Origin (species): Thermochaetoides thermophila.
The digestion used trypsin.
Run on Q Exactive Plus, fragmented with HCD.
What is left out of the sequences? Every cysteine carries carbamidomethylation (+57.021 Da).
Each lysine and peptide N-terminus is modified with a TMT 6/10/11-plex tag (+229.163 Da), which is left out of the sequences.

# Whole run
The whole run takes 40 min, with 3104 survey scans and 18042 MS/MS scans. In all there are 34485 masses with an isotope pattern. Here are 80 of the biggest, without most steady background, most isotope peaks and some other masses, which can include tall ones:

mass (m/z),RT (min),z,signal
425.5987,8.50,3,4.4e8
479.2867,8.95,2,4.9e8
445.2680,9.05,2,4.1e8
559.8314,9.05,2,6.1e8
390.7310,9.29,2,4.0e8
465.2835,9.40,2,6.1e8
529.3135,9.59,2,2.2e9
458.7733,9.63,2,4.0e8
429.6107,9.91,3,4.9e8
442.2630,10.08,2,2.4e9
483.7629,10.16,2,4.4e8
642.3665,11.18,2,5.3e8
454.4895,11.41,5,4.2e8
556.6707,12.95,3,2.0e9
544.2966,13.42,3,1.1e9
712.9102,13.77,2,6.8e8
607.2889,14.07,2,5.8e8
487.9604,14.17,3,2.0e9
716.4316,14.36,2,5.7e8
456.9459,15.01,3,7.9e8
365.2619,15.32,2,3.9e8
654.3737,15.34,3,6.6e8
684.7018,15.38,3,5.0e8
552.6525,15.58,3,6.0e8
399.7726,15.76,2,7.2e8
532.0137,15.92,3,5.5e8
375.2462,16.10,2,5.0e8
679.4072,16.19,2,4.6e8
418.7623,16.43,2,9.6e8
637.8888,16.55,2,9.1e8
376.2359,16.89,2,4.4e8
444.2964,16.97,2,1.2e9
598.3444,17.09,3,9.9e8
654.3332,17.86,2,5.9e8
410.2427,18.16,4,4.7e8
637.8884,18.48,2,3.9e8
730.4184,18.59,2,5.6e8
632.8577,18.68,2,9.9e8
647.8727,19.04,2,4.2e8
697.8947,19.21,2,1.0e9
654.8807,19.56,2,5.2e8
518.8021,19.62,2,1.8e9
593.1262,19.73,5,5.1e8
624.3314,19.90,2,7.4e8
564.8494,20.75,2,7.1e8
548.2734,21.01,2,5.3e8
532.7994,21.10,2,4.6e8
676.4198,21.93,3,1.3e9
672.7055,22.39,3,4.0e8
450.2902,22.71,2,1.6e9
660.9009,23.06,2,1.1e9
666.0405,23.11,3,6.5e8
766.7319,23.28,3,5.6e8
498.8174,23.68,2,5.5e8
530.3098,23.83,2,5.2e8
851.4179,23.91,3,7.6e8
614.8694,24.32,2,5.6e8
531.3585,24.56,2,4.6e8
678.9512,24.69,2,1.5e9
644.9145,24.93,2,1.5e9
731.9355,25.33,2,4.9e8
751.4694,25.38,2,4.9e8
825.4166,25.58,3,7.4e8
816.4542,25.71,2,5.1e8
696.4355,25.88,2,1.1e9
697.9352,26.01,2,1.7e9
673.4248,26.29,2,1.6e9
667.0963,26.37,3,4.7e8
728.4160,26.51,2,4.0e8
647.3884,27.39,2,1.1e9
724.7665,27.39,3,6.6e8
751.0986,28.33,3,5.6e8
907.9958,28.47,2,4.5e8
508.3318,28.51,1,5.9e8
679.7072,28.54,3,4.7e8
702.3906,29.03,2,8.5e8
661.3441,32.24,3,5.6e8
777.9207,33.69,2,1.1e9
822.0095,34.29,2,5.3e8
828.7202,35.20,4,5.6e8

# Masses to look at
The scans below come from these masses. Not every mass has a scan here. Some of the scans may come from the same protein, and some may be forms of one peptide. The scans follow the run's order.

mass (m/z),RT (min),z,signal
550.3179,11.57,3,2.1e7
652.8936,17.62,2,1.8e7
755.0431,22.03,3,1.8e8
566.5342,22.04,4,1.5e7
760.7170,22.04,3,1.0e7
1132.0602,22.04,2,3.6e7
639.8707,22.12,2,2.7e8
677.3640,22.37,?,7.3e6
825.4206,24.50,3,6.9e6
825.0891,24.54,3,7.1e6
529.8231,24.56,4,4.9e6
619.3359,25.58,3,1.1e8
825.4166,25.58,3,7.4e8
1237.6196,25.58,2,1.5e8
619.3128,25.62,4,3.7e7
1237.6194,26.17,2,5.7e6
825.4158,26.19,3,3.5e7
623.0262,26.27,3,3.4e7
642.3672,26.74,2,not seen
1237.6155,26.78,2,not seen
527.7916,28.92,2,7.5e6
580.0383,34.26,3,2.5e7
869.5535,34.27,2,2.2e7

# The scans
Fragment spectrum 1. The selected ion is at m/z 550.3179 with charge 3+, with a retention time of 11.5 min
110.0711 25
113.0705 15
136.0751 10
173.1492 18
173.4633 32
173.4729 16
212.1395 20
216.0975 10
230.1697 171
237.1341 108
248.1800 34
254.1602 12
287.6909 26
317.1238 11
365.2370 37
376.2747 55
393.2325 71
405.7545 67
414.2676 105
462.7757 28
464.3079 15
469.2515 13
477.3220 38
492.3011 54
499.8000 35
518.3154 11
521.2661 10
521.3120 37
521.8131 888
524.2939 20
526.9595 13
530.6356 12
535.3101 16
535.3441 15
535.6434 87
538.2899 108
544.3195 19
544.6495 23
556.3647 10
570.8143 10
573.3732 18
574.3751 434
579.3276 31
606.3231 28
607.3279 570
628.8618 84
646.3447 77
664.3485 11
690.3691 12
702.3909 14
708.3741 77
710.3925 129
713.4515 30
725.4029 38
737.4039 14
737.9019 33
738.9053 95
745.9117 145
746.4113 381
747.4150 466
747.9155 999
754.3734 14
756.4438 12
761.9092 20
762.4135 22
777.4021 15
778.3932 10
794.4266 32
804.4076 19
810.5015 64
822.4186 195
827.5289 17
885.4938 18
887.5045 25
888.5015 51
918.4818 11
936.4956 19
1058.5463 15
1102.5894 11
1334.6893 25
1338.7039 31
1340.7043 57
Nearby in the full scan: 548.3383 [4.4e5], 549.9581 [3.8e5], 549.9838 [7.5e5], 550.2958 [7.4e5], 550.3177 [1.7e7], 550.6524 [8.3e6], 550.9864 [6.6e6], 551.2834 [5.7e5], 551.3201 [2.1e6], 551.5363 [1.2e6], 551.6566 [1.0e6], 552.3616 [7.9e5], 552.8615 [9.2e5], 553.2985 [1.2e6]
Call: YVDTNPRPTK (0.99)
Peak annotations: 136.0751 is Y immonium, 216.0975 is int(TN), 230.1697 is whole tag, 254.1602 is int(PR), 287.6909 is y3²⁺, 365.2370 is a1, 376.2747 is y1, 393.2325 is b1, 405.7545 is y5-NH3²⁺, 414.2676 is y5²⁺, 462.7757 is y6-NH3²⁺, 464.3079 is a2, 469.2515 is int(TNPR), 477.3220 is y2, 492.3011 is b2, 521.8131 is y7²⁺, 538.2899 is b7²⁺, 544.3195 is p-H2O³⁺, 544.6495 is p-H2O³⁺ iso1, 556.3647 is y3-H2O, 570.8143 is y8-NH3²⁺, 574.3751 is y3, 579.3276 is y8²⁺, 607.3279 is b3, 628.8618 is y9²⁺, 690.3691 is b4-H2O, 708.3741 is b4, 713.4515 is y4-NH3, 794.4266 is a5, 804.4076 is b5-H2O, 810.5015 is y5-NH3, 822.4186 is b5, 827.5289 is y5, 1058.5463 is b7-NH3

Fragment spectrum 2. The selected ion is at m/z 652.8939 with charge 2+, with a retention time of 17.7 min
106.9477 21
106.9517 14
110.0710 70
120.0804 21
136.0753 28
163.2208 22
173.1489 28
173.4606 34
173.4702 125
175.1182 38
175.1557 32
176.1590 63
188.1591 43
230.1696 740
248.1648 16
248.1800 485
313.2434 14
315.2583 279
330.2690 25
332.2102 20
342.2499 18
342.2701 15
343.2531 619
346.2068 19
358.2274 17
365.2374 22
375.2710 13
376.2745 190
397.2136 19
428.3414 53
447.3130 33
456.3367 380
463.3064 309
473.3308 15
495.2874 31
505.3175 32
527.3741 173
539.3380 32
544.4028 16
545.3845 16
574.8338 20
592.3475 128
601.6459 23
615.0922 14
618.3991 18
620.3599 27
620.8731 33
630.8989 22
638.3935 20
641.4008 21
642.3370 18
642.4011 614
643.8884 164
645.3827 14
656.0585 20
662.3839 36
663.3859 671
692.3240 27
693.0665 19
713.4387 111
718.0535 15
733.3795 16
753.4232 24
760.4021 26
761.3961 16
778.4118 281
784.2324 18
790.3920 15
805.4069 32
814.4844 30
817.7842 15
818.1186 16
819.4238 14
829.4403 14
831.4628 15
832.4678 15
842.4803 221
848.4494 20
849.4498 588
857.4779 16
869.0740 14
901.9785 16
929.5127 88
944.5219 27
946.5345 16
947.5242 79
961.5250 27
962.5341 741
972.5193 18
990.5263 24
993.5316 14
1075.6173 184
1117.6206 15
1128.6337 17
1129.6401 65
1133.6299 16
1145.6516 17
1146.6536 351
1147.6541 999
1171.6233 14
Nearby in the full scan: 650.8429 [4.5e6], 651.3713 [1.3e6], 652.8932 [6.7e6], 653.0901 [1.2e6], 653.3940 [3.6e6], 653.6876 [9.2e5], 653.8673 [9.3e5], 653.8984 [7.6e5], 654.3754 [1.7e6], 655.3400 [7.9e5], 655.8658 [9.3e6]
Call: IIAN(deam)AESK (0.99)
Peak annotations: 230.1696 is whole tag, 315.2583 is a1, 343.2531 is b1, 376.2745 is y1, 428.3414 is a2, 456.3367 is b2, 463.3064 is y2, 527.3741 is b3, 592.3475 is y3, 642.4011 is b4, 643.8884 is p-H2O²⁺, 663.3859 is y4, 713.4387 is b5, 760.4021 is y5-H2O, 778.4118 is y5, 814.4844 is a6, 842.4803 is b6, 849.4498 is y6, 929.5127 is b7, 944.5219 is y7-H2O, 962.5341 is y7

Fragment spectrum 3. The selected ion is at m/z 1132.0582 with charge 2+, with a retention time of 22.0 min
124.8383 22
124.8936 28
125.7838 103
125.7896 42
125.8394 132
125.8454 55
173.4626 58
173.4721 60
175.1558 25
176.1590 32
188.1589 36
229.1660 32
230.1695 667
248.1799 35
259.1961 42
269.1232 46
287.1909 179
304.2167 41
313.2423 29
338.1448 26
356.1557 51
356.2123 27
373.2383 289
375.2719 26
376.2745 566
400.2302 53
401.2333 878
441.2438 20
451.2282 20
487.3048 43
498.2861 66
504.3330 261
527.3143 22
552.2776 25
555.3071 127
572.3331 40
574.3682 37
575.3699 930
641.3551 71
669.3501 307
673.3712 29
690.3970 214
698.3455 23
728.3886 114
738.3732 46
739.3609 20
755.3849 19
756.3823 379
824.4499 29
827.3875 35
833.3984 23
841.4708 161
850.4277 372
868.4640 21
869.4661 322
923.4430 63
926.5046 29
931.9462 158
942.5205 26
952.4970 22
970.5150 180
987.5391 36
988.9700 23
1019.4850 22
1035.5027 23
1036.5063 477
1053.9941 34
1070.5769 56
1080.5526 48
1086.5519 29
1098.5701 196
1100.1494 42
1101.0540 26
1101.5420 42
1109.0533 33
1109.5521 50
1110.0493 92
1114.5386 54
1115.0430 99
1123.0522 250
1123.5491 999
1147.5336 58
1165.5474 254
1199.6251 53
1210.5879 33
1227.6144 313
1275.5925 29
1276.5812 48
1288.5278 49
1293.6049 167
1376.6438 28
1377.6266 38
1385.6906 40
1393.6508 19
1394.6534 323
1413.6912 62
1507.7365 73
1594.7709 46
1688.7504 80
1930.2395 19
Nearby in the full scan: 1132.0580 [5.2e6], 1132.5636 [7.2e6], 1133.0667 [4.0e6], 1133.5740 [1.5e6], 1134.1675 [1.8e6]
Call: GNPGNSITQEWCDAQK (0.99)
Peak annotations: 230.1695 is whole tag, 259.1961 is a1, 269.1232 is int(NPG), 287.1909 is b1, 356.1557 is int(PGNS), 373.2383 is a2, 376.2745 is y1, 401.2333 is b2, 487.3048 is y2-NH3, 498.2861 is b3, 504.3330 is y2, 527.3143 is a4, 555.3071 is b4, 575.3699 is y3, 641.3551 is a5, 669.3501 is b5, 673.3712 is y4-NH3, 690.3970 is y4, 728.3886 is a6, 738.3732 is b6-H2O, 739.3609 is b6-NH3, 756.3823 is b6, 833.3984 is y5-NH3, 841.4708 is a7, 850.4277 is y5, 869.4661 is b7, 931.9462 is y14²⁺, 942.5205 is a8, 952.4970 is b8-H2O, 970.5150 is b8, 988.9700 is y15²⁺, 1019.4850 is y6-NH3, 1036.5063 is y6, 1070.5769 is a9, 1080.5526 is b9-H2O, 1098.5701 is b9, 1123.0522 is p-H2O²⁺, 1123.5491 is p-NH3²⁺, 1147.5336 is y7-H2O, 1165.5474 is y7, 1199.6251 is a10, 1210.5879 is b10-NH3, 1227.6144 is b10, 1275.5925 is y8-H2O, 1276.5812 is y8-NH3, 1293.6049 is y8, 1376.6438 is y9-H2O, 1377.6266 is y9-NH3, 1385.6906 is a11, 1394.6534 is y9, 1413.6912 is b11, 1507.7365 is y10, 1594.7709 is y11, 1688.7504 is b13

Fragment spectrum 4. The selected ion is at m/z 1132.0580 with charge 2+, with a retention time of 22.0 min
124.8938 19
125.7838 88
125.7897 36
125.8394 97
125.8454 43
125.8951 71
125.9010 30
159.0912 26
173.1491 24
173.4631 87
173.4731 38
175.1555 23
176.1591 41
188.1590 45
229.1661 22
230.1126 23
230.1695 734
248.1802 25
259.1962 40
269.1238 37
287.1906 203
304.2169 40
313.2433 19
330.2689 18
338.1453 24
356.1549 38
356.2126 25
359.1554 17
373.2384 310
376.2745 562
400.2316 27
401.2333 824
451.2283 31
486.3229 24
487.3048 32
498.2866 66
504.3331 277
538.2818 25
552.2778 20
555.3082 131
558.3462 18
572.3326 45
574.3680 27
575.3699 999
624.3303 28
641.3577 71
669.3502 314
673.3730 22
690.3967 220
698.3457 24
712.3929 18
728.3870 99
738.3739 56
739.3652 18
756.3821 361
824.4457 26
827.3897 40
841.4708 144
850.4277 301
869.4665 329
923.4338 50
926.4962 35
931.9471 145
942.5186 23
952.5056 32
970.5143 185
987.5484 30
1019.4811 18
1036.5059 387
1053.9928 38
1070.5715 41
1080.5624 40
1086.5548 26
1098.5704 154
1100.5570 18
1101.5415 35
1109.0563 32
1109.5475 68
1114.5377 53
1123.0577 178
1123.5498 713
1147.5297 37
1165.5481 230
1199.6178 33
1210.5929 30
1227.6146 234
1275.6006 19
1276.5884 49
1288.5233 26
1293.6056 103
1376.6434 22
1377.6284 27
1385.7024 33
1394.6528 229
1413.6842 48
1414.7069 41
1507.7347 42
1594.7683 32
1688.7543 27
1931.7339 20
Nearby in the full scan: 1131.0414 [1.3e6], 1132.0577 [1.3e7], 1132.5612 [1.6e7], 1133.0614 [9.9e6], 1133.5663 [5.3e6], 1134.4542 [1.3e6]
The same precursor as scan 3 and at about the same time. Shared peaks include scan 3's y5, y6, y7, y8, y9, y10, y11 and y14²⁺.
Call: GNPGNSITQEWCDAQK (0.99)
Peak annotations: 159.0912 is W immonium, 230.1126 is int(TQ), 230.1695 is whole tag, 259.1962 is a1, 269.1238 is int(NPG), 287.1906 is b1, 356.1549 is int(PGNS), 359.1554 is int(TQE), 373.2384 is a2, 376.2745 is y1, 401.2333 is b2, 486.3229 is y2-H2O, 487.3048 is y2-NH3, 498.2866 is b3, 504.3331 is y2, 538.2818 is b4-NH3, 555.3082 is b4, 558.3462 is y3-NH3, 575.3699 is y3, 641.3577 is a5, 669.3502 is b5, 673.3730 is y4-NH3, 690.3967 is y4, 728.3870 is a6, 738.3739 is b6-H2O, 756.3821 is b6, 841.4708 is a7, 850.4277 is y5, 869.4665 is b7, 923.4338 is y14-NH3²⁺, 931.9471 is y14²⁺, 942.5186 is a8, 952.5056 is b8-H2O, 970.5143 is b8, 1019.4811 is y6-NH3, 1036.5059 is y6, 1070.5715 is a9, 1080.5624 is b9-H2O, 1098.5704 is b9, 1123.0577 is p-H2O²⁺, 1123.5498 is p-NH3²⁺, 1147.5297 is y7-H2O, 1165.5481 is y7, 1199.6178 is a10, 1210.5929 is b10-NH3, 1227.6146 is b10, 1275.6006 is y8-H2O, 1276.5884 is y8-NH3, 1293.6056 is y8, 1376.6434 is y9-H2O, 1377.6284 is y9-NH3, 1385.7024 is a11, 1394.6528 is y9, 1413.6842 is b11, 1507.7347 is y10, 1594.7683 is y11, 1688.7543 is b13

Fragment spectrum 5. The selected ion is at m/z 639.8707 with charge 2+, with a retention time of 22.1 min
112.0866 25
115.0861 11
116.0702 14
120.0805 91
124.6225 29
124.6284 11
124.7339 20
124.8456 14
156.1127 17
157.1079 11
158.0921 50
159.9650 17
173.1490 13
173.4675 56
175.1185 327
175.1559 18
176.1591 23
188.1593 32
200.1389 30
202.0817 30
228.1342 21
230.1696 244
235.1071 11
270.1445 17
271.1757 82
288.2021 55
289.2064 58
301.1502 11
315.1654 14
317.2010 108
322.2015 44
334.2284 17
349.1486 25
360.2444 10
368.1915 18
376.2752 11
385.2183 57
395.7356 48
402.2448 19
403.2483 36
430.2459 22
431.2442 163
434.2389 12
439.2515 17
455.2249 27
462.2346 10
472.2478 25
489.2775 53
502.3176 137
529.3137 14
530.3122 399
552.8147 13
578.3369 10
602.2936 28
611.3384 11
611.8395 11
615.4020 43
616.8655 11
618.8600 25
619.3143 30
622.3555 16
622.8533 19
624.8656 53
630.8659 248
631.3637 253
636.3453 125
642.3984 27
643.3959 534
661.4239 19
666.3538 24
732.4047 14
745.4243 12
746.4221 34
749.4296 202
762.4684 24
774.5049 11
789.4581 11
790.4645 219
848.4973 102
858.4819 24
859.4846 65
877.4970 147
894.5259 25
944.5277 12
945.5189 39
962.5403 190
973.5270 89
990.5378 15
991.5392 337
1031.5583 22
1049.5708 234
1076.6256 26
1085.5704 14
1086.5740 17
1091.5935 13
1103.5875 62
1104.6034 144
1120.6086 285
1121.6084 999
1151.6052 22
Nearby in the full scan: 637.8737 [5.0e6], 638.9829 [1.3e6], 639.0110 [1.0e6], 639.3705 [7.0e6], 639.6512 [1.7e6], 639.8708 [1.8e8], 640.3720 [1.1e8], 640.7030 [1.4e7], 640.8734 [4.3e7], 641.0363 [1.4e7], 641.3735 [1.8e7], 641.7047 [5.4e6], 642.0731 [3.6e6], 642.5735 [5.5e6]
Call: SNVIFSNIR (0.99)
Peak annotations: 112.0866 is R-NH3 immonium, 120.0805 is F immonium, 157.1079 is y1-H2O, 158.0921 is y1-NH3, 175.1185 is y1, 200.1389 is int(NI-CO), 202.0817 is int(SN), 228.1342 is int(NI), 230.1696 is whole tag, 235.1071 is int(FS), 271.1757 is y2-NH3, 288.2021 is y2, 289.2064 is a1, 315.1654 is int(SNI), 317.2010 is b1, 349.1486 is int(FSN), 385.2183 is y3-NH3, 402.2448 is y3, 403.2483 is a2, 431.2442 is b2, 462.2346 is int(IFSN), 472.2478 is y4-NH3, 489.2775 is y4, 502.3176 is a3, 530.3122 is b3, 615.4020 is a4, 619.3143 is y5-NH3, 630.8659 is p-H2O²⁺, 631.3637 is p-NH3²⁺, 636.3453 is y5, 643.3959 is b4, 732.4047 is y6-NH3, 749.4296 is y6, 762.4684 is a5, 790.4645 is b5, 848.4973 is y7, 859.4846 is b6-H2O, 877.4970 is b6, 944.5277 is y8-H2O, 945.5189 is y8-NH3, 962.5403 is y8, 973.5270 is b7-H2O, 991.5392 is b7

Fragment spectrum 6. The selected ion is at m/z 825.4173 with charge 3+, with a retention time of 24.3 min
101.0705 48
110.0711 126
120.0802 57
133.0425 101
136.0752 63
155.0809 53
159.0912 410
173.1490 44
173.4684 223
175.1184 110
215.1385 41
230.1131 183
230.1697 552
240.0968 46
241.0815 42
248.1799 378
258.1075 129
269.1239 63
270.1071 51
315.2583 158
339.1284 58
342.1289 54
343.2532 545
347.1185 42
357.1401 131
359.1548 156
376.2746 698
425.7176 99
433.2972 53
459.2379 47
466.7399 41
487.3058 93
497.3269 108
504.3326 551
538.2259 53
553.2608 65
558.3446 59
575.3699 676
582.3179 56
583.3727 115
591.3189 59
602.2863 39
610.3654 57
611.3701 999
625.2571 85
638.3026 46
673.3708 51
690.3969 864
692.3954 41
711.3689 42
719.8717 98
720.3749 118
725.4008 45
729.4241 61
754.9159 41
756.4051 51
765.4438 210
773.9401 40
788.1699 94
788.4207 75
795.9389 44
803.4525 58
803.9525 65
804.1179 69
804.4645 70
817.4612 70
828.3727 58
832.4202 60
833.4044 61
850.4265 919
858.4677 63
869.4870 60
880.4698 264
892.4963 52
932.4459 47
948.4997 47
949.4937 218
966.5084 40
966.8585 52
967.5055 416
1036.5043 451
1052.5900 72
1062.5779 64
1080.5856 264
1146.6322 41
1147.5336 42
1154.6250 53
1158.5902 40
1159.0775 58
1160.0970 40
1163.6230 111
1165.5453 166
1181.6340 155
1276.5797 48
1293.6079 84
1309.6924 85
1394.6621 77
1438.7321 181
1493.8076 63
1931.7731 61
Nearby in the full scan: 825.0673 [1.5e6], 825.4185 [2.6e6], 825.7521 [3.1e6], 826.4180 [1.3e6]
Compared with scan 3, this peptide measures about 211.13 Da heavier. The peaks in common include scan 3's y2, y3, y4, y5, y6, y7, y8 and y9. Shifted by that mass: scan 3's b5 to 880.4698 (b7 here), b6 to 967.5055 (b8 here), b7 to 1080.5856 (b9 here), b8 to 1181.6340 (b10 here), b9 to 1309.6924 (b11 here).
Call: IPGNPGN(deam)SITQEWCDAQK (0.99)
Peak annotations: 101.0705 is Q immonium, 133.0425 is C(cam) immonium, 155.0809 is int(PG), 159.0912 is W immonium, 215.1385 is int(IT), 230.1131 is int(TQ), 230.1697 is whole tag, 240.0968 is int(QE-H2O), 258.1075 is int(QE), 269.1239 is int(PGN), 270.1071 is int(PGN(deam)), 315.2583 is a1, 343.2532 is b1, 347.1185 is int(WC), 357.1401 is int(PGN(deam)S), 359.1548 is int(TQE), 376.2746 is y1, 425.7176 is y5²⁺, 487.3058 is y2-NH3, 497.3269 is b3, 504.3326 is y2, 538.2259 is int(PGNPGN(deam)), 558.3446 is y3-NH3, 575.3699 is y3, 583.3727 is a4, 611.3701 is b4, 638.3026 is y8-H2O²⁺, 673.3708 is y4-NH3, 690.3969 is y4, 765.4438 is b6, 832.4202 is y5-H2O, 833.4044 is y5-NH3, 850.4265 is y5, 880.4698 is b7, 932.4459 is y14²⁺, 949.4937 is b8-H2O, 967.5055 is b8, 1036.5043 is y6, 1052.5900 is a9, 1062.5779 is b9-H2O, 1080.5856 is b9, 1147.5336 is y7-H2O, 1163.6230 is b10-H2O, 1165.5453 is y7, 1181.6340 is b10, 1276.5797 is y8-NH3, 1293.6079 is y8, 1309.6924 is b11, 1394.6621 is y9, 1438.7321 is b12

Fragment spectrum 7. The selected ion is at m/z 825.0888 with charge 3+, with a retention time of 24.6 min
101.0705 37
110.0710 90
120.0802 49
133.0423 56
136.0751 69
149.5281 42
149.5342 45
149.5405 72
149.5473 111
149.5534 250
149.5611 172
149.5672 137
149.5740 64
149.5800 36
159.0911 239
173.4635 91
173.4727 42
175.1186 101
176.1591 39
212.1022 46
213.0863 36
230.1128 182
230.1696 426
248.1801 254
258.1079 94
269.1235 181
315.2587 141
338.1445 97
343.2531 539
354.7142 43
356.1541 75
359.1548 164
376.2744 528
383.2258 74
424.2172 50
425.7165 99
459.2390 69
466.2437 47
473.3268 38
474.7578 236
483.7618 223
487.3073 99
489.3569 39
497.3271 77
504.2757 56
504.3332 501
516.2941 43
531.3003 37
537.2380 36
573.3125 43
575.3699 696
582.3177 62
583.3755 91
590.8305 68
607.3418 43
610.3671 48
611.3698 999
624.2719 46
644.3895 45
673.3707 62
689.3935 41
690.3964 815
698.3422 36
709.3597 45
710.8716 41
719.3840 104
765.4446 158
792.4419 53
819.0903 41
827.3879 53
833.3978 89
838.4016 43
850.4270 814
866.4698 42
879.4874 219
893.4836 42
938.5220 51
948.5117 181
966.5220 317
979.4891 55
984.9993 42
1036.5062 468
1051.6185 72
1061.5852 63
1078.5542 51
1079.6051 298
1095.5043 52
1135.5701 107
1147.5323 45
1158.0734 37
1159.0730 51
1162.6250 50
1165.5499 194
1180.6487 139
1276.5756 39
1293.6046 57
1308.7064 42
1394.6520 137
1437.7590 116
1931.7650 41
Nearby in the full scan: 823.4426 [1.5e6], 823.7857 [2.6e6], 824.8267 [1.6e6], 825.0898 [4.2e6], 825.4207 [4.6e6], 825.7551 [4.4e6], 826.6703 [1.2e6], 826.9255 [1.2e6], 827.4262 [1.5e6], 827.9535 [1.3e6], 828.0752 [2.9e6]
Relative to scan 6, this peptide measures about 0.99 Da lighter. Shared peaks include scan 6's y3, y4, y5, y5²⁺, y6, y7, y8 and y9. Shifted by that mass: that scan's b7 to 879.4874, b8 to 966.5220, b9 to 1079.6051, b10 to 1180.6487, b11 to 1308.7064.
Call: IPGNPGNSITQEWCDAQK (0.99)
Peak annotations: 101.0705 is Q immonium, 133.0423 is C(cam) immonium, 159.0911 is W immonium, 212.1022 is int(NP), 230.1128 is int(TQ), 230.1696 is whole tag, 258.1079 is int(QE), 269.1235 is int(PGN), 315.2587 is a1, 343.2531 is b1, 356.1541 is int(PGNS), 359.1548 is int(TQE), 376.2744 is y1, 425.7165 is y5²⁺, 487.3073 is y2-NH3, 497.3271 is b3, 504.3332 is y2, 537.2380 is int(PGNPGN), 575.3699 is y3, 583.3755 is a4, 611.3698 is b4, 673.3707 is y4-NH3, 690.3964 is y4, 765.4446 is b6, 819.0903 is p-H2O³⁺, 833.3978 is y5-NH3, 850.4270 is y5, 879.4874 is b7, 938.5220 is a8, 948.5117 is b8-H2O, 966.5220 is b8, 1036.5062 is y6, 1061.5852 is b9-H2O, 1079.6051 is b9, 1147.5323 is y7-H2O, 1165.5499 is y7, 1180.6487 is b10, 1276.5756 is y8-NH3, 1293.6046 is y8, 1308.7064 is b11, 1394.6520 is y9, 1437.7590 is b12

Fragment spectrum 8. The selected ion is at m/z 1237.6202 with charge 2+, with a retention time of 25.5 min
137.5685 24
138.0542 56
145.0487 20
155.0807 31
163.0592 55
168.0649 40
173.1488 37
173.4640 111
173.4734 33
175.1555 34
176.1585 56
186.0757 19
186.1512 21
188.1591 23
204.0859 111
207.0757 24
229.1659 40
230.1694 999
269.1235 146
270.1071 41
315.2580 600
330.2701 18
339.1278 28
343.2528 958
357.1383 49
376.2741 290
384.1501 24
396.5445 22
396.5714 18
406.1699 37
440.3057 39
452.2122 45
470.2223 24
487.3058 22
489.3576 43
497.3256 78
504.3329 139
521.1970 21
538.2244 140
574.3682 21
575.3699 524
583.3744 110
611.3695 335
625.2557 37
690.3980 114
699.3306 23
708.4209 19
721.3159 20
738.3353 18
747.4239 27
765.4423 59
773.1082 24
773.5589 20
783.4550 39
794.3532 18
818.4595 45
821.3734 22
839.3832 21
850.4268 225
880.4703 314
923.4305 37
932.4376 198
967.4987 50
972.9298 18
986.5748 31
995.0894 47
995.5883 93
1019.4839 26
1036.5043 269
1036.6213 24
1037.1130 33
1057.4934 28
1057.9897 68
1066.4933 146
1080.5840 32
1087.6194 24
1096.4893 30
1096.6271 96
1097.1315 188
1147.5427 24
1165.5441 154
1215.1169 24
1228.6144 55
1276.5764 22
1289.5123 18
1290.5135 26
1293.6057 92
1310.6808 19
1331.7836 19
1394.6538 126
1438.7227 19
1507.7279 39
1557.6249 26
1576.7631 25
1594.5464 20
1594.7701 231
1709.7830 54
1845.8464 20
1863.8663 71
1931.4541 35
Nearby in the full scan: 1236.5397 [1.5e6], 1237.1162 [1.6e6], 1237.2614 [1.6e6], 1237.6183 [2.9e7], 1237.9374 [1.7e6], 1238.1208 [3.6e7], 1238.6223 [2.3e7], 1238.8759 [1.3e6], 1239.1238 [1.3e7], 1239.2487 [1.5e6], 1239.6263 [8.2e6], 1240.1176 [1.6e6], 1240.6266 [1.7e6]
Same neutral mass as scan 6, in a different charge state. Recurring here: scan 6's y3, y4, y5, y6, y7, y8, y9 and y14²⁺.
Call: IPGNPGN(deam)SITQEWCDAQK (0.99)
Peak annotations: 155.0807 is int(PG), 230.1694 is whole tag, 269.1235 is int(PGN), 270.1071 is int(PGN(deam)), 315.2580 is a1, 343.2528 is b1, 357.1383 is int(PGN(deam)S), 376.2741 is y1, 384.1501 is int(NPGN(deam)), 440.3057 is b2, 470.2223 is int(PGN(deam)SI), 487.3058 is y2-NH3, 497.3256 is b3, 504.3329 is y2, 538.2244 is int(PGNPGN(deam)), 575.3699 is y3, 583.3744 is a4, 611.3695 is b4, 690.3980 is y4, 708.4209 is b5, 747.4239 is b6-H2O, 765.4423 is b6, 850.4268 is y5, 880.4703 is b7, 923.4305 is y14-H2O²⁺, 932.4376 is y14²⁺, 967.4987 is b8, 1019.4839 is y6-NH3, 1036.5043 is y6, 1057.4934 is y17-H2O²⁺, 1057.9897 is y17-NH3²⁺, 1066.4933 is y17²⁺, 1080.5840 is b9, 1147.5427 is y7-H2O, 1165.5441 is y7, 1228.6144 is p-H2O²⁺, 1276.5764 is y8-NH3, 1293.6057 is y8, 1394.6538 is y9, 1438.7227 is b12, 1507.7279 is y10, 1576.7631 is y11-H2O, 1594.7701 is y11, 1709.7830 is y12, 1845.8464 is y14-H2O, 1863.8663 is y14

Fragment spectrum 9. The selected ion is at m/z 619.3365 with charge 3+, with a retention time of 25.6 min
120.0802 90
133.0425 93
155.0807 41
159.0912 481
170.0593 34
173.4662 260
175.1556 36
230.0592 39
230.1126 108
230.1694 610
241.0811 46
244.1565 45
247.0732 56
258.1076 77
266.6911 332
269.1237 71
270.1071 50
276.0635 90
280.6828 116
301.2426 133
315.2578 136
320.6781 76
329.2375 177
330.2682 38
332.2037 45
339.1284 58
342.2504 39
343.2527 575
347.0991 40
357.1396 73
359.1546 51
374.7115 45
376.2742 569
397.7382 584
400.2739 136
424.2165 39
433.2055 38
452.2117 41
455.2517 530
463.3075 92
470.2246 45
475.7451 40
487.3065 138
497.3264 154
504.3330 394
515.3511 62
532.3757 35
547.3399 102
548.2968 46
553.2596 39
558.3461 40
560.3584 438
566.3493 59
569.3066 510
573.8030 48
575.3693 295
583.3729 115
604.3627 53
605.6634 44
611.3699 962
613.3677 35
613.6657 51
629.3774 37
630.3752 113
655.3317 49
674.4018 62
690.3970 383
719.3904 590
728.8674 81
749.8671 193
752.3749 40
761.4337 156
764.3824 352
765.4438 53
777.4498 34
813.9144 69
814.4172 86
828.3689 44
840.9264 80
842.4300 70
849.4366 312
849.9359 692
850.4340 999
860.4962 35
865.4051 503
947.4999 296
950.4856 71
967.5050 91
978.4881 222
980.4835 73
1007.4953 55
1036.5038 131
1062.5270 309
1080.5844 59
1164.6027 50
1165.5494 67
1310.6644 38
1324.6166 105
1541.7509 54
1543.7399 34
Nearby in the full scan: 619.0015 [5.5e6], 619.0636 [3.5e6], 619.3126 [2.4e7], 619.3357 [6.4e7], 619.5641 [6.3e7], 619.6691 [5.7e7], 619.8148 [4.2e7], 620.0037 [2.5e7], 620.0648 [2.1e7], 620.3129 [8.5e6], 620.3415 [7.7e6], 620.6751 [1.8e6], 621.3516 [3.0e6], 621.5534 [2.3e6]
Call: VAFGDIDDFN(deam)RK (0.99)
Peak annotations: 120.0802 is F immonium, 230.1694 is whole tag, 266.6911 is y2²⁺, 301.2426 is a1, 329.2375 is b1, 376.2742 is y1, 397.7382 is y4²⁺, 400.2739 is b2, 433.2055 is int(FGDI), 455.2517 is y5²⁺, 515.3511 is y2-NH3, 532.3757 is y2, 547.3399 is b3, 569.3066 is y7²⁺, 604.3627 is b4, 630.3752 is y3-NH3, 655.3317 is y9²⁺, 719.3904 is b5, 728.8674 is y10²⁺, 764.3824 is y11²⁺, 777.4498 is y4-NH3, 947.4999 is b7, 1007.4953 is y6-NH3, 1062.5270 is b8, 1324.6166 is b10

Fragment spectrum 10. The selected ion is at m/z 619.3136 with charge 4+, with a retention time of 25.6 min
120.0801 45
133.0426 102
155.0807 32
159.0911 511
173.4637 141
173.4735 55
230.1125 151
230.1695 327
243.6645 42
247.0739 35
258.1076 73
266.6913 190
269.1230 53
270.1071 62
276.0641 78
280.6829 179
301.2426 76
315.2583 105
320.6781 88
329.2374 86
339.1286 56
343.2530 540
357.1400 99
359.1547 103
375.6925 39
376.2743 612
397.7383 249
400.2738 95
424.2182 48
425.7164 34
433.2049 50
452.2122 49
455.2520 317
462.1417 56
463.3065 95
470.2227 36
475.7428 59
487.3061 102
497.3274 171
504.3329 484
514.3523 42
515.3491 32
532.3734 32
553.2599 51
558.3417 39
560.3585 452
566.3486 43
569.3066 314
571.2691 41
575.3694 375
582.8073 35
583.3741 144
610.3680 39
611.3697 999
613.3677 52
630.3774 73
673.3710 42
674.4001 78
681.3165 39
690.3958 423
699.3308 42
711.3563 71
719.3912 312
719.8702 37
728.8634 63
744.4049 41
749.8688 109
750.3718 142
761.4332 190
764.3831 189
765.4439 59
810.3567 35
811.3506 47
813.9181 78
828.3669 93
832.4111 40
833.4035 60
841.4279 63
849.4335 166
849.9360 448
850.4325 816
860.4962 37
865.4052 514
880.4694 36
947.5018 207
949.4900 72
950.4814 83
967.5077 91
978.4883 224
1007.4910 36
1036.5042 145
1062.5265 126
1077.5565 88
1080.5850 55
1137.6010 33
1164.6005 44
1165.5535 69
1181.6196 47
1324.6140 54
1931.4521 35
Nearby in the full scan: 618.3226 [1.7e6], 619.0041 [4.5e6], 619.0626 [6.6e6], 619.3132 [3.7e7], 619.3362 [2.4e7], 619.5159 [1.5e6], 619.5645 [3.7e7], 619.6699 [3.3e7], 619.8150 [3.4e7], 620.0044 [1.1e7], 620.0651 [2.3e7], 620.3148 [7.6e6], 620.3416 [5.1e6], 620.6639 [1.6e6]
The same neutral mass as scan 8, at another charge and at about the same time. Recurring here: that scan's b9, y1, y2, y3, y4, y5, y6 and y7.
Call: IPGNPGN(deam)SITQEWCDAQK (0.99)
Peak annotations: 133.0426 is C(cam) immonium, 155.0807 is int(PG), 159.0911 is W immonium, 230.1125 is int(TQ), 230.1695 is whole tag, 258.1076 is int(QE), 269.1230 is int(PGN), 270.1071 is int(PGN(deam)), 276.0641 is int(CD), 315.2583 is a1, 343.2530 is b1, 357.1400 is int(PGN(deam)S), 359.1547 is int(TQE), 376.2743 is y1, 425.7164 is y5²⁺, 462.1417 is int(WCD), 470.2227 is int(PGN(deam)SI), 487.3061 is y2-NH3, 497.3274 is b3, 504.3329 is y2, 558.3417 is y3-NH3, 571.2691 is int(PGN(deam)SIT), 575.3694 is y3, 583.3741 is a4, 611.3697 is b4, 673.3710 is y4-NH3, 690.3958 is y4, 765.4439 is b6, 832.4111 is y5-H2O, 833.4035 is y5-NH3, 850.4325 is y5, 880.4694 is b7, 949.4900 is b8-H2O, 950.4814 is b8-NH3, 967.5077 is b8, 1036.5042 is y6, 1080.5850 is b9, 1164.6005 is b10-NH3, 1165.5535 is y7

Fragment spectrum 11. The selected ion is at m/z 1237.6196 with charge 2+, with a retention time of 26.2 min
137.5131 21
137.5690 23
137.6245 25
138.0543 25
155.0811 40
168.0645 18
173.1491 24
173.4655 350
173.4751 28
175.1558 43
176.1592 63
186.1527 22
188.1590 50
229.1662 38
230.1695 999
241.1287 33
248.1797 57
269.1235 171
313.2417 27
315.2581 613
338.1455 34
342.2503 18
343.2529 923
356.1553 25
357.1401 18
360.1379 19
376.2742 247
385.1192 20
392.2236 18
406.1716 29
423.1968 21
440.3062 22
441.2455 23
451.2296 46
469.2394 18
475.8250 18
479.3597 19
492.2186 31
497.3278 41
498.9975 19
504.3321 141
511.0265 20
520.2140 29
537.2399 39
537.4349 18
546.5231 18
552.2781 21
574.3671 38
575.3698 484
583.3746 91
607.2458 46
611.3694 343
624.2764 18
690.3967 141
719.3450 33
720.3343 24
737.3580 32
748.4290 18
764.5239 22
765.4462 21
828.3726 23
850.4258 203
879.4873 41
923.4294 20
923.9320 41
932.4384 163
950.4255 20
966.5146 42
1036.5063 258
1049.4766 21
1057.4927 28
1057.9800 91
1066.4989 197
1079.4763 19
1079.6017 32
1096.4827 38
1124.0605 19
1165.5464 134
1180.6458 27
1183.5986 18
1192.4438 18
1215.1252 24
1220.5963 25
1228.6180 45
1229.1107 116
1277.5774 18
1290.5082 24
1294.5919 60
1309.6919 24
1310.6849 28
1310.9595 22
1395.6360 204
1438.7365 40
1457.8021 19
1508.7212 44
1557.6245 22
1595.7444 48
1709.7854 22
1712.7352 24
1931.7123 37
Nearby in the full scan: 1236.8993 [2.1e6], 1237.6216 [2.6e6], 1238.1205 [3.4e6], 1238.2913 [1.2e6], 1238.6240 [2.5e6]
Same neutral mass as scan 10, at another charge. A modification may sit on another residue here, which would move the fragments between the two sites. Shared peaks include that scan's b6, y1, y2, y3, y4, y5, y6 and y7.
Call: IPGNPGNSITQ(deam)EWCDAQK (0.99)
Peak annotations: 155.0811 is int(PG), 230.1695 is whole tag, 269.1235 is int(PGN), 315.2581 is a1, 343.2529 is b1, 356.1553 is int(PGNS), 360.1379 is int(TQ(deam)E), 376.2742 is y1, 423.1968 is int(PGNPG), 440.3062 is b2, 469.2394 is int(PGNSI), 497.3278 is b3, 504.3321 is y2, 537.2399 is int(PGNPGN), 575.3698 is y3, 583.3746 is a4, 611.3694 is b4, 690.3967 is y4, 765.4462 is b6, 850.4258 is y5, 879.4873 is b7, 923.4294 is y14-H2O²⁺, 923.9320 is y14-NH3²⁺, 932.4384 is y14²⁺, 966.5146 is b8, 1036.5063 is y6, 1057.4927 is y17-H2O²⁺, 1057.9800 is y17-NH3²⁺, 1066.4989 is y17²⁺, 1079.6017 is b9, 1165.5464 is y7, 1180.6458 is b10, 1228.6180 is p-H2O²⁺, 1229.1107 is p-NH3²⁺, 1294.5919 is y8, 1309.6919 is b11, 1310.6849 is b11 iso1, 1395.6360 is y9, 1438.7365 is b12, 1508.7212 is y10, 1595.7444 is y11, 1709.7854 is y12

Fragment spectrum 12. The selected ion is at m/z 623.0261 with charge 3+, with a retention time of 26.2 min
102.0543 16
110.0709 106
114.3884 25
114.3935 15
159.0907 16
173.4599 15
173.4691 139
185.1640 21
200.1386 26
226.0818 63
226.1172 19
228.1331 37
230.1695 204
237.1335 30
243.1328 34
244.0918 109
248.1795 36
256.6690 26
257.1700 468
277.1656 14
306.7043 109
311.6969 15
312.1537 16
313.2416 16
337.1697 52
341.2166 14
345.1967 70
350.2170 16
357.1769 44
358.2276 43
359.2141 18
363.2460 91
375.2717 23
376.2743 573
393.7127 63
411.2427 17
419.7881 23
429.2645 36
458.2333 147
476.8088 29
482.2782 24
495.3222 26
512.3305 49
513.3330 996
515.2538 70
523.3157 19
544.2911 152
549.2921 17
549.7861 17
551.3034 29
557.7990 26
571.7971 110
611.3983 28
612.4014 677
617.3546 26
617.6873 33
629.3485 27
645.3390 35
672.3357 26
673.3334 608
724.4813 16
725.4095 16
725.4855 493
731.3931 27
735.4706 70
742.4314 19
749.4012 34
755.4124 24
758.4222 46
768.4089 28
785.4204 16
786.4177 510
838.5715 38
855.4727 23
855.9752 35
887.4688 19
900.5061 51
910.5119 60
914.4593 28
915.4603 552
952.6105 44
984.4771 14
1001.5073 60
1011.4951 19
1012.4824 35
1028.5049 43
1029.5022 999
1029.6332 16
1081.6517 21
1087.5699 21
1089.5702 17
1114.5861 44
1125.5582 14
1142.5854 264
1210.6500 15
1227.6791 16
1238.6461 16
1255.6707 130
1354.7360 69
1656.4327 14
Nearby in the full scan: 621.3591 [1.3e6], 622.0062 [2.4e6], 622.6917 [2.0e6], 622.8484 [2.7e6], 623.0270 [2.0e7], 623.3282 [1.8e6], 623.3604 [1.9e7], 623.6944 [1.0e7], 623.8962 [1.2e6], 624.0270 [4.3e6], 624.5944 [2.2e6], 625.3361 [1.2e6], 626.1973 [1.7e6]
Call: QADEIENILVHK (0.99)
Peak annotations: 102.0543 is E immonium, 110.0709 is H immonium, 200.1386 is int(NI-CO), 226.0818 is int(EN-H2O), 228.1331 is int(NI), 230.1695 is whole tag, 237.1335 is int(VH), 243.1328 is int(EI), 244.0918 is int(EN), 257.1700 is y2²⁺, 306.7043 is y3²⁺, 341.2166 is int(NIL), 350.2170 is int(LVH), 357.1769 is int(IEN), 358.2276 is b1, 363.2460 is y4²⁺, 376.2743 is y1, 419.7881 is y5²⁺, 429.2645 is b2, 476.8088 is y6²⁺, 495.3222 is y2-H2O, 513.3330 is y2, 544.2911 is b3, 612.4014 is y3, 617.3546 is p-NH3³⁺, 617.6873 is p-NH3³⁺ iso1, 645.3390 is a4, 673.3334 is b4, 725.4855 is y4, 758.4222 is a5, 768.4089 is b5-H2O, 786.4177 is b5, 838.5715 is y5, 887.4688 is a6, 915.4603 is b6, 952.6105 is y6, 1001.5073 is a7, 1011.4951 is b7-H2O, 1012.4824 is b7-NH3, 1029.5022 is b7, 1081.6517 is y7, 1114.5861 is a8, 1125.5582 is b8-NH3, 1142.5854 is b8, 1227.6791 is a9, 1238.6461 is b9-NH3, 1255.6707 is b9, 1354.7360 is b10

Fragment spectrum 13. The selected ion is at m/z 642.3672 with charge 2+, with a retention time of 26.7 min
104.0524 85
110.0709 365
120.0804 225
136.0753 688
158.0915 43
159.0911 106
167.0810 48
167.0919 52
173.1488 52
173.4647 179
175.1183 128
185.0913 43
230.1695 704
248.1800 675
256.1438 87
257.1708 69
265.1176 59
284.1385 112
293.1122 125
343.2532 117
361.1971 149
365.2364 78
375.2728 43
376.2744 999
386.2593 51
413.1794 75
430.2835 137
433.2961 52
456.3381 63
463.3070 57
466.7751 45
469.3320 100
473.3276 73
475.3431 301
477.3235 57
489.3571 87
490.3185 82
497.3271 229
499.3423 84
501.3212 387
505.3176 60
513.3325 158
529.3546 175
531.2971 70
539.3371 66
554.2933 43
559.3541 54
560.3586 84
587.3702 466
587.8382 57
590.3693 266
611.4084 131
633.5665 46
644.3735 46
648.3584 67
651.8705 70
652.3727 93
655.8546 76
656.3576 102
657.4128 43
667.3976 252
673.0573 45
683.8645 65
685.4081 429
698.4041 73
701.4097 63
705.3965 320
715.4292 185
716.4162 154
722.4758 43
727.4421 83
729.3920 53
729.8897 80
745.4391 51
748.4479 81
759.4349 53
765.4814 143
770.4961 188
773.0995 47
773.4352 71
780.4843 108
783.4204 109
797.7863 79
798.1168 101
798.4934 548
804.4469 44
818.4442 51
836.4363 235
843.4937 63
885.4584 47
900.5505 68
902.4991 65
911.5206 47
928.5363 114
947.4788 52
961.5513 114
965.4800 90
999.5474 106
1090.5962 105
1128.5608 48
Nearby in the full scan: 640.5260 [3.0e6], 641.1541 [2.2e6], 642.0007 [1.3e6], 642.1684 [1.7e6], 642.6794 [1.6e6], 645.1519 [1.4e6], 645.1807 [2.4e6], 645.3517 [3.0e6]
Call: unknown

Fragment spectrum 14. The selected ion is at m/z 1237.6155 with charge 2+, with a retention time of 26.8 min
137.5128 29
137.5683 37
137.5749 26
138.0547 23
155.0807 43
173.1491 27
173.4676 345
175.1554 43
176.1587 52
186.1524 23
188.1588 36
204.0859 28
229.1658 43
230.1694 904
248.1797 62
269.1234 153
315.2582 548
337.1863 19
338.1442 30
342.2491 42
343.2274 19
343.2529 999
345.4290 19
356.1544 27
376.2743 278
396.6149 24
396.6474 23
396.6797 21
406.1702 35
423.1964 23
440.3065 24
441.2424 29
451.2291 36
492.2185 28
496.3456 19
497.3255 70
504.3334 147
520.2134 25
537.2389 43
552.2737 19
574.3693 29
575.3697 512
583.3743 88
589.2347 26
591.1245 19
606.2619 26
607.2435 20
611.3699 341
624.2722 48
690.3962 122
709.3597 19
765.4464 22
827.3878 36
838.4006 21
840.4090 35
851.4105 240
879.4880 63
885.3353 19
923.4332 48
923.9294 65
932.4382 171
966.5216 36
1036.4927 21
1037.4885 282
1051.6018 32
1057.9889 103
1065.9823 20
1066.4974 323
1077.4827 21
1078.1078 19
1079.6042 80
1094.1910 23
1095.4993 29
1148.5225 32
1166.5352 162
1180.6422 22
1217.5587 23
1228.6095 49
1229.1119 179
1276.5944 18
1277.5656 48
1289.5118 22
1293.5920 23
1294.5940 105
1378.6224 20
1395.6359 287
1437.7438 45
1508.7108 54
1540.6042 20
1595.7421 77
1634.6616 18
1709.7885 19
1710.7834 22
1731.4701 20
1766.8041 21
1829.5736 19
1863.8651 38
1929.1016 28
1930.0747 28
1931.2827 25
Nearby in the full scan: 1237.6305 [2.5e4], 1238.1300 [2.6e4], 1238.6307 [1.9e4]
Call: none found

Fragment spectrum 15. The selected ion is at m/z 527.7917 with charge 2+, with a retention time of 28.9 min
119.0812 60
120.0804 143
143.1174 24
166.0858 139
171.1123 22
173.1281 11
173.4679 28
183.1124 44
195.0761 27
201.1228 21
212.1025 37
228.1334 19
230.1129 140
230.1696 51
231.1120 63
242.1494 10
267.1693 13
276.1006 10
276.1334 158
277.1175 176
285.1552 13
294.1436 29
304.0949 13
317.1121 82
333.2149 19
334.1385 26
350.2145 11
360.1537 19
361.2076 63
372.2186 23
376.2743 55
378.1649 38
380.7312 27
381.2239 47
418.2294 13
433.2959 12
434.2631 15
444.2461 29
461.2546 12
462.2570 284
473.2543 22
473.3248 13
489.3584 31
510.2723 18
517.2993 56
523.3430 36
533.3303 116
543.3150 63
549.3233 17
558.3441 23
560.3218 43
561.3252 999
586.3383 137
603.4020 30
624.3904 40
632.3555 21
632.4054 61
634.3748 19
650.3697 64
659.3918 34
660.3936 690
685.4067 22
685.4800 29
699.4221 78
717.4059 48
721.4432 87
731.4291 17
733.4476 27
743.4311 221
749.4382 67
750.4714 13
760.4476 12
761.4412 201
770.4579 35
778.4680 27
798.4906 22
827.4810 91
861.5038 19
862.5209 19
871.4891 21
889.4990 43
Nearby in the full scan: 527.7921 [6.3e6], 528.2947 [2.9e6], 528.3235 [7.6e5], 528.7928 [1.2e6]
Call: MTVVTQF (0.99)
Peak annotations: 120.0804 is F immonium, 166.0858 is y1, 173.1281 is int(TV-CO), 183.1124 is int(TV-H2O), 201.1228 is int(TV), 212.1025 is int(TQ-H2O), 230.1129 is int(TQ), 230.1696 is whole tag, 276.1334 is y2-H2O, 277.1175 is y2-NH3, 294.1436 is y2, 333.2149 is a1, 361.2076 is b1, 378.1649 is y3-NH3, 434.2631 is a2, 444.2461 is b2-H2O, 462.2570 is b2, 533.3303 is a3, 543.3150 is b3-H2O, 561.3252 is b3, 660.3936 is b4, 733.4476 is a5, 743.4311 is b5-H2O, 761.4412 is b5, 861.5038 is a6, 871.4891 is b6-H2O, 889.4990 is b6

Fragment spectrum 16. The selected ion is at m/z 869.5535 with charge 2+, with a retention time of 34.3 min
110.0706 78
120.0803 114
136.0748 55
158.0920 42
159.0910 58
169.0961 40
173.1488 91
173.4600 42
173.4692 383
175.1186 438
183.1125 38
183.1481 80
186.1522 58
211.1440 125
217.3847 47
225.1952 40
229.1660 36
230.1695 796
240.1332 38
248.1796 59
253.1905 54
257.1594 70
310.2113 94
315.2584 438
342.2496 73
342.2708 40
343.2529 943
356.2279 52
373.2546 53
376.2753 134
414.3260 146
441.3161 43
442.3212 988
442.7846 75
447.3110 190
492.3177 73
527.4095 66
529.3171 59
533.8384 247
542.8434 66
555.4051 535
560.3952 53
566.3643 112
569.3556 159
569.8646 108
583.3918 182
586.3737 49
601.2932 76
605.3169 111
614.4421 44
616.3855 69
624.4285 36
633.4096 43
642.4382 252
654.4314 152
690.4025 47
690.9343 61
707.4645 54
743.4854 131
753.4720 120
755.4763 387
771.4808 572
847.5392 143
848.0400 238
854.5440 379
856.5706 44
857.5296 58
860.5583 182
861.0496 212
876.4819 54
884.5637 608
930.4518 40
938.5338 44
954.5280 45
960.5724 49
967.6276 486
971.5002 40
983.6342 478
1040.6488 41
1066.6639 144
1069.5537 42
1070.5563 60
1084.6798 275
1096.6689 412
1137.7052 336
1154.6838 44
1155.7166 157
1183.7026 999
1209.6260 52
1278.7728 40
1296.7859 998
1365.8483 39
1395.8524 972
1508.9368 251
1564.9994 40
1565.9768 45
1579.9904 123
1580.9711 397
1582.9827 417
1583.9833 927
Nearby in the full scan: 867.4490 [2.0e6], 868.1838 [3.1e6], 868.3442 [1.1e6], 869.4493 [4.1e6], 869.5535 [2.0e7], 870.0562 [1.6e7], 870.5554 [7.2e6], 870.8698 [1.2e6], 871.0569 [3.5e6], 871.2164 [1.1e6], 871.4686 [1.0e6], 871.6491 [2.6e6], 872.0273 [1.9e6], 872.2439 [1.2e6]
Call: LVLSELVTAPIVVR (0.99)
Peak annotations: 158.0920 is y1-NH3, 169.0961 is int(AP), 175.1186 is y1, 183.1481 is int(PI-CO), 211.1440 is int(PI), 230.1695 is whole tag, 257.1594 is y2-NH3, 310.2113 is int(PIV), 315.2584 is a1, 343.2529 is b1, 356.2279 is y3-NH3, 373.2546 is y3, 414.3260 is a2, 442.3212 is b2, 527.4095 is a3, 555.4051 is b3, 566.3643 is y5-NH3, 583.3918 is y5, 614.4421 is a4, 624.4285 is b4-H2O, 642.4382 is b4, 654.4314 is y6, 743.4854 is a5, 753.4720 is b5-H2O, 755.4763 is y7, 771.4808 is b5, 854.5440 is y8, 856.5706 is a6, 884.5637 is b6, 967.6276 is y9, 983.6342 is b7, 1066.6639 is b8-H2O, 1084.6798 is b8, 1096.6689 is y10, 1137.7052 is b9-H2O, 1155.7166 is b9, 1183.7026 is y11, 1278.7728 is y12-H2O, 1296.7859 is y12, 1365.8483 is b11, 1395.8524 is y13

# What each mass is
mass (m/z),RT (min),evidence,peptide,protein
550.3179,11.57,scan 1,YVDTNPRPTK,NDT80 domain-containing protein (G0SG81)
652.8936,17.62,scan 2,IIAN(deam)AESK,Glucanase (G0S477)
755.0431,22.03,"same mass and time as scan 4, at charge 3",GNPGNSITQEWCDAQK,Glucanase (G0S477)
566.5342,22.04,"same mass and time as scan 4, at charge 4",GNPGNSITQEWCDAQK,Glucanase (G0S477)
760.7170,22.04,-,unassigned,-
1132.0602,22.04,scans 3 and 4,GNPGNSITQEWCDAQK,Glucanase (G0S477)
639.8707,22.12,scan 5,SNVIFSNIR,Glucanase (G0S477)
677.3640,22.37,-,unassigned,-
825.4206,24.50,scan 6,IPGNPGN(deam)SITQEWCDAQK,Glucanase (G0S477)
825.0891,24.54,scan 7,IPGNPGNSITQEWCDAQK,Glucanase (G0S477)
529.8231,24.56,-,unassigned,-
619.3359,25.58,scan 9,VAFGDIDDFN(deam)RK,Glucanase (G0S477)
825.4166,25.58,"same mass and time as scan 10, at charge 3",IPGNPGN(deam)SITQEWCDAQK,Glucanase (G0S477)
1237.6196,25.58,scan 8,IPGNPGN(deam)SITQEWCDAQK,Glucanase (G0S477)
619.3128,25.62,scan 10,IPGNPGN(deam)SITQEWCDAQK,Glucanase (G0S477)
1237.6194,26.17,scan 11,IPGNPGNSITQ(deam)EWCDAQK,Glucanase (G0S477)
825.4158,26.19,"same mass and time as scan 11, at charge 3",IPGNPGNSITQ(deam)EWCDAQK,Glucanase (G0S477)
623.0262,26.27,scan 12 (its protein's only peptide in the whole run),QADEIENILVHK,ARP2/3 complex 20 kDa subunit-like protein (G0S0X6) (rests on one peptide)
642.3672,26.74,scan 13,unassigned,-
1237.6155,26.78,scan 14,unassigned,-
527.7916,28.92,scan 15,MTVVTQF,Glucanase (G0S477)
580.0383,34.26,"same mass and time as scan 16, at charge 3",LVLSELVTAPIVVR,NDT80 domain-containing protein (G0SG81)
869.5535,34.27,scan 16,LVLSELVTAPIVVR,NDT80 domain-containing protein (G0SG81)

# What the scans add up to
- Scans 1 and 16: 2 peptides of NDT80 domain-containing protein (CTHT_0065380, G0SG81, Chaetomium thermophilum). These scans cover residues 319-332 and 521-530 of its 759 residues.
- Scans 2, 3, 4, 5, 6, 7, 8, 9, 10, 11 and 15: 6 peptides of Glucanase (CTHT_0031000, G0S477, Chaetomium thermophilum). These scans cover residues 305-311, 332-369 and 436-444 of its 530 residues.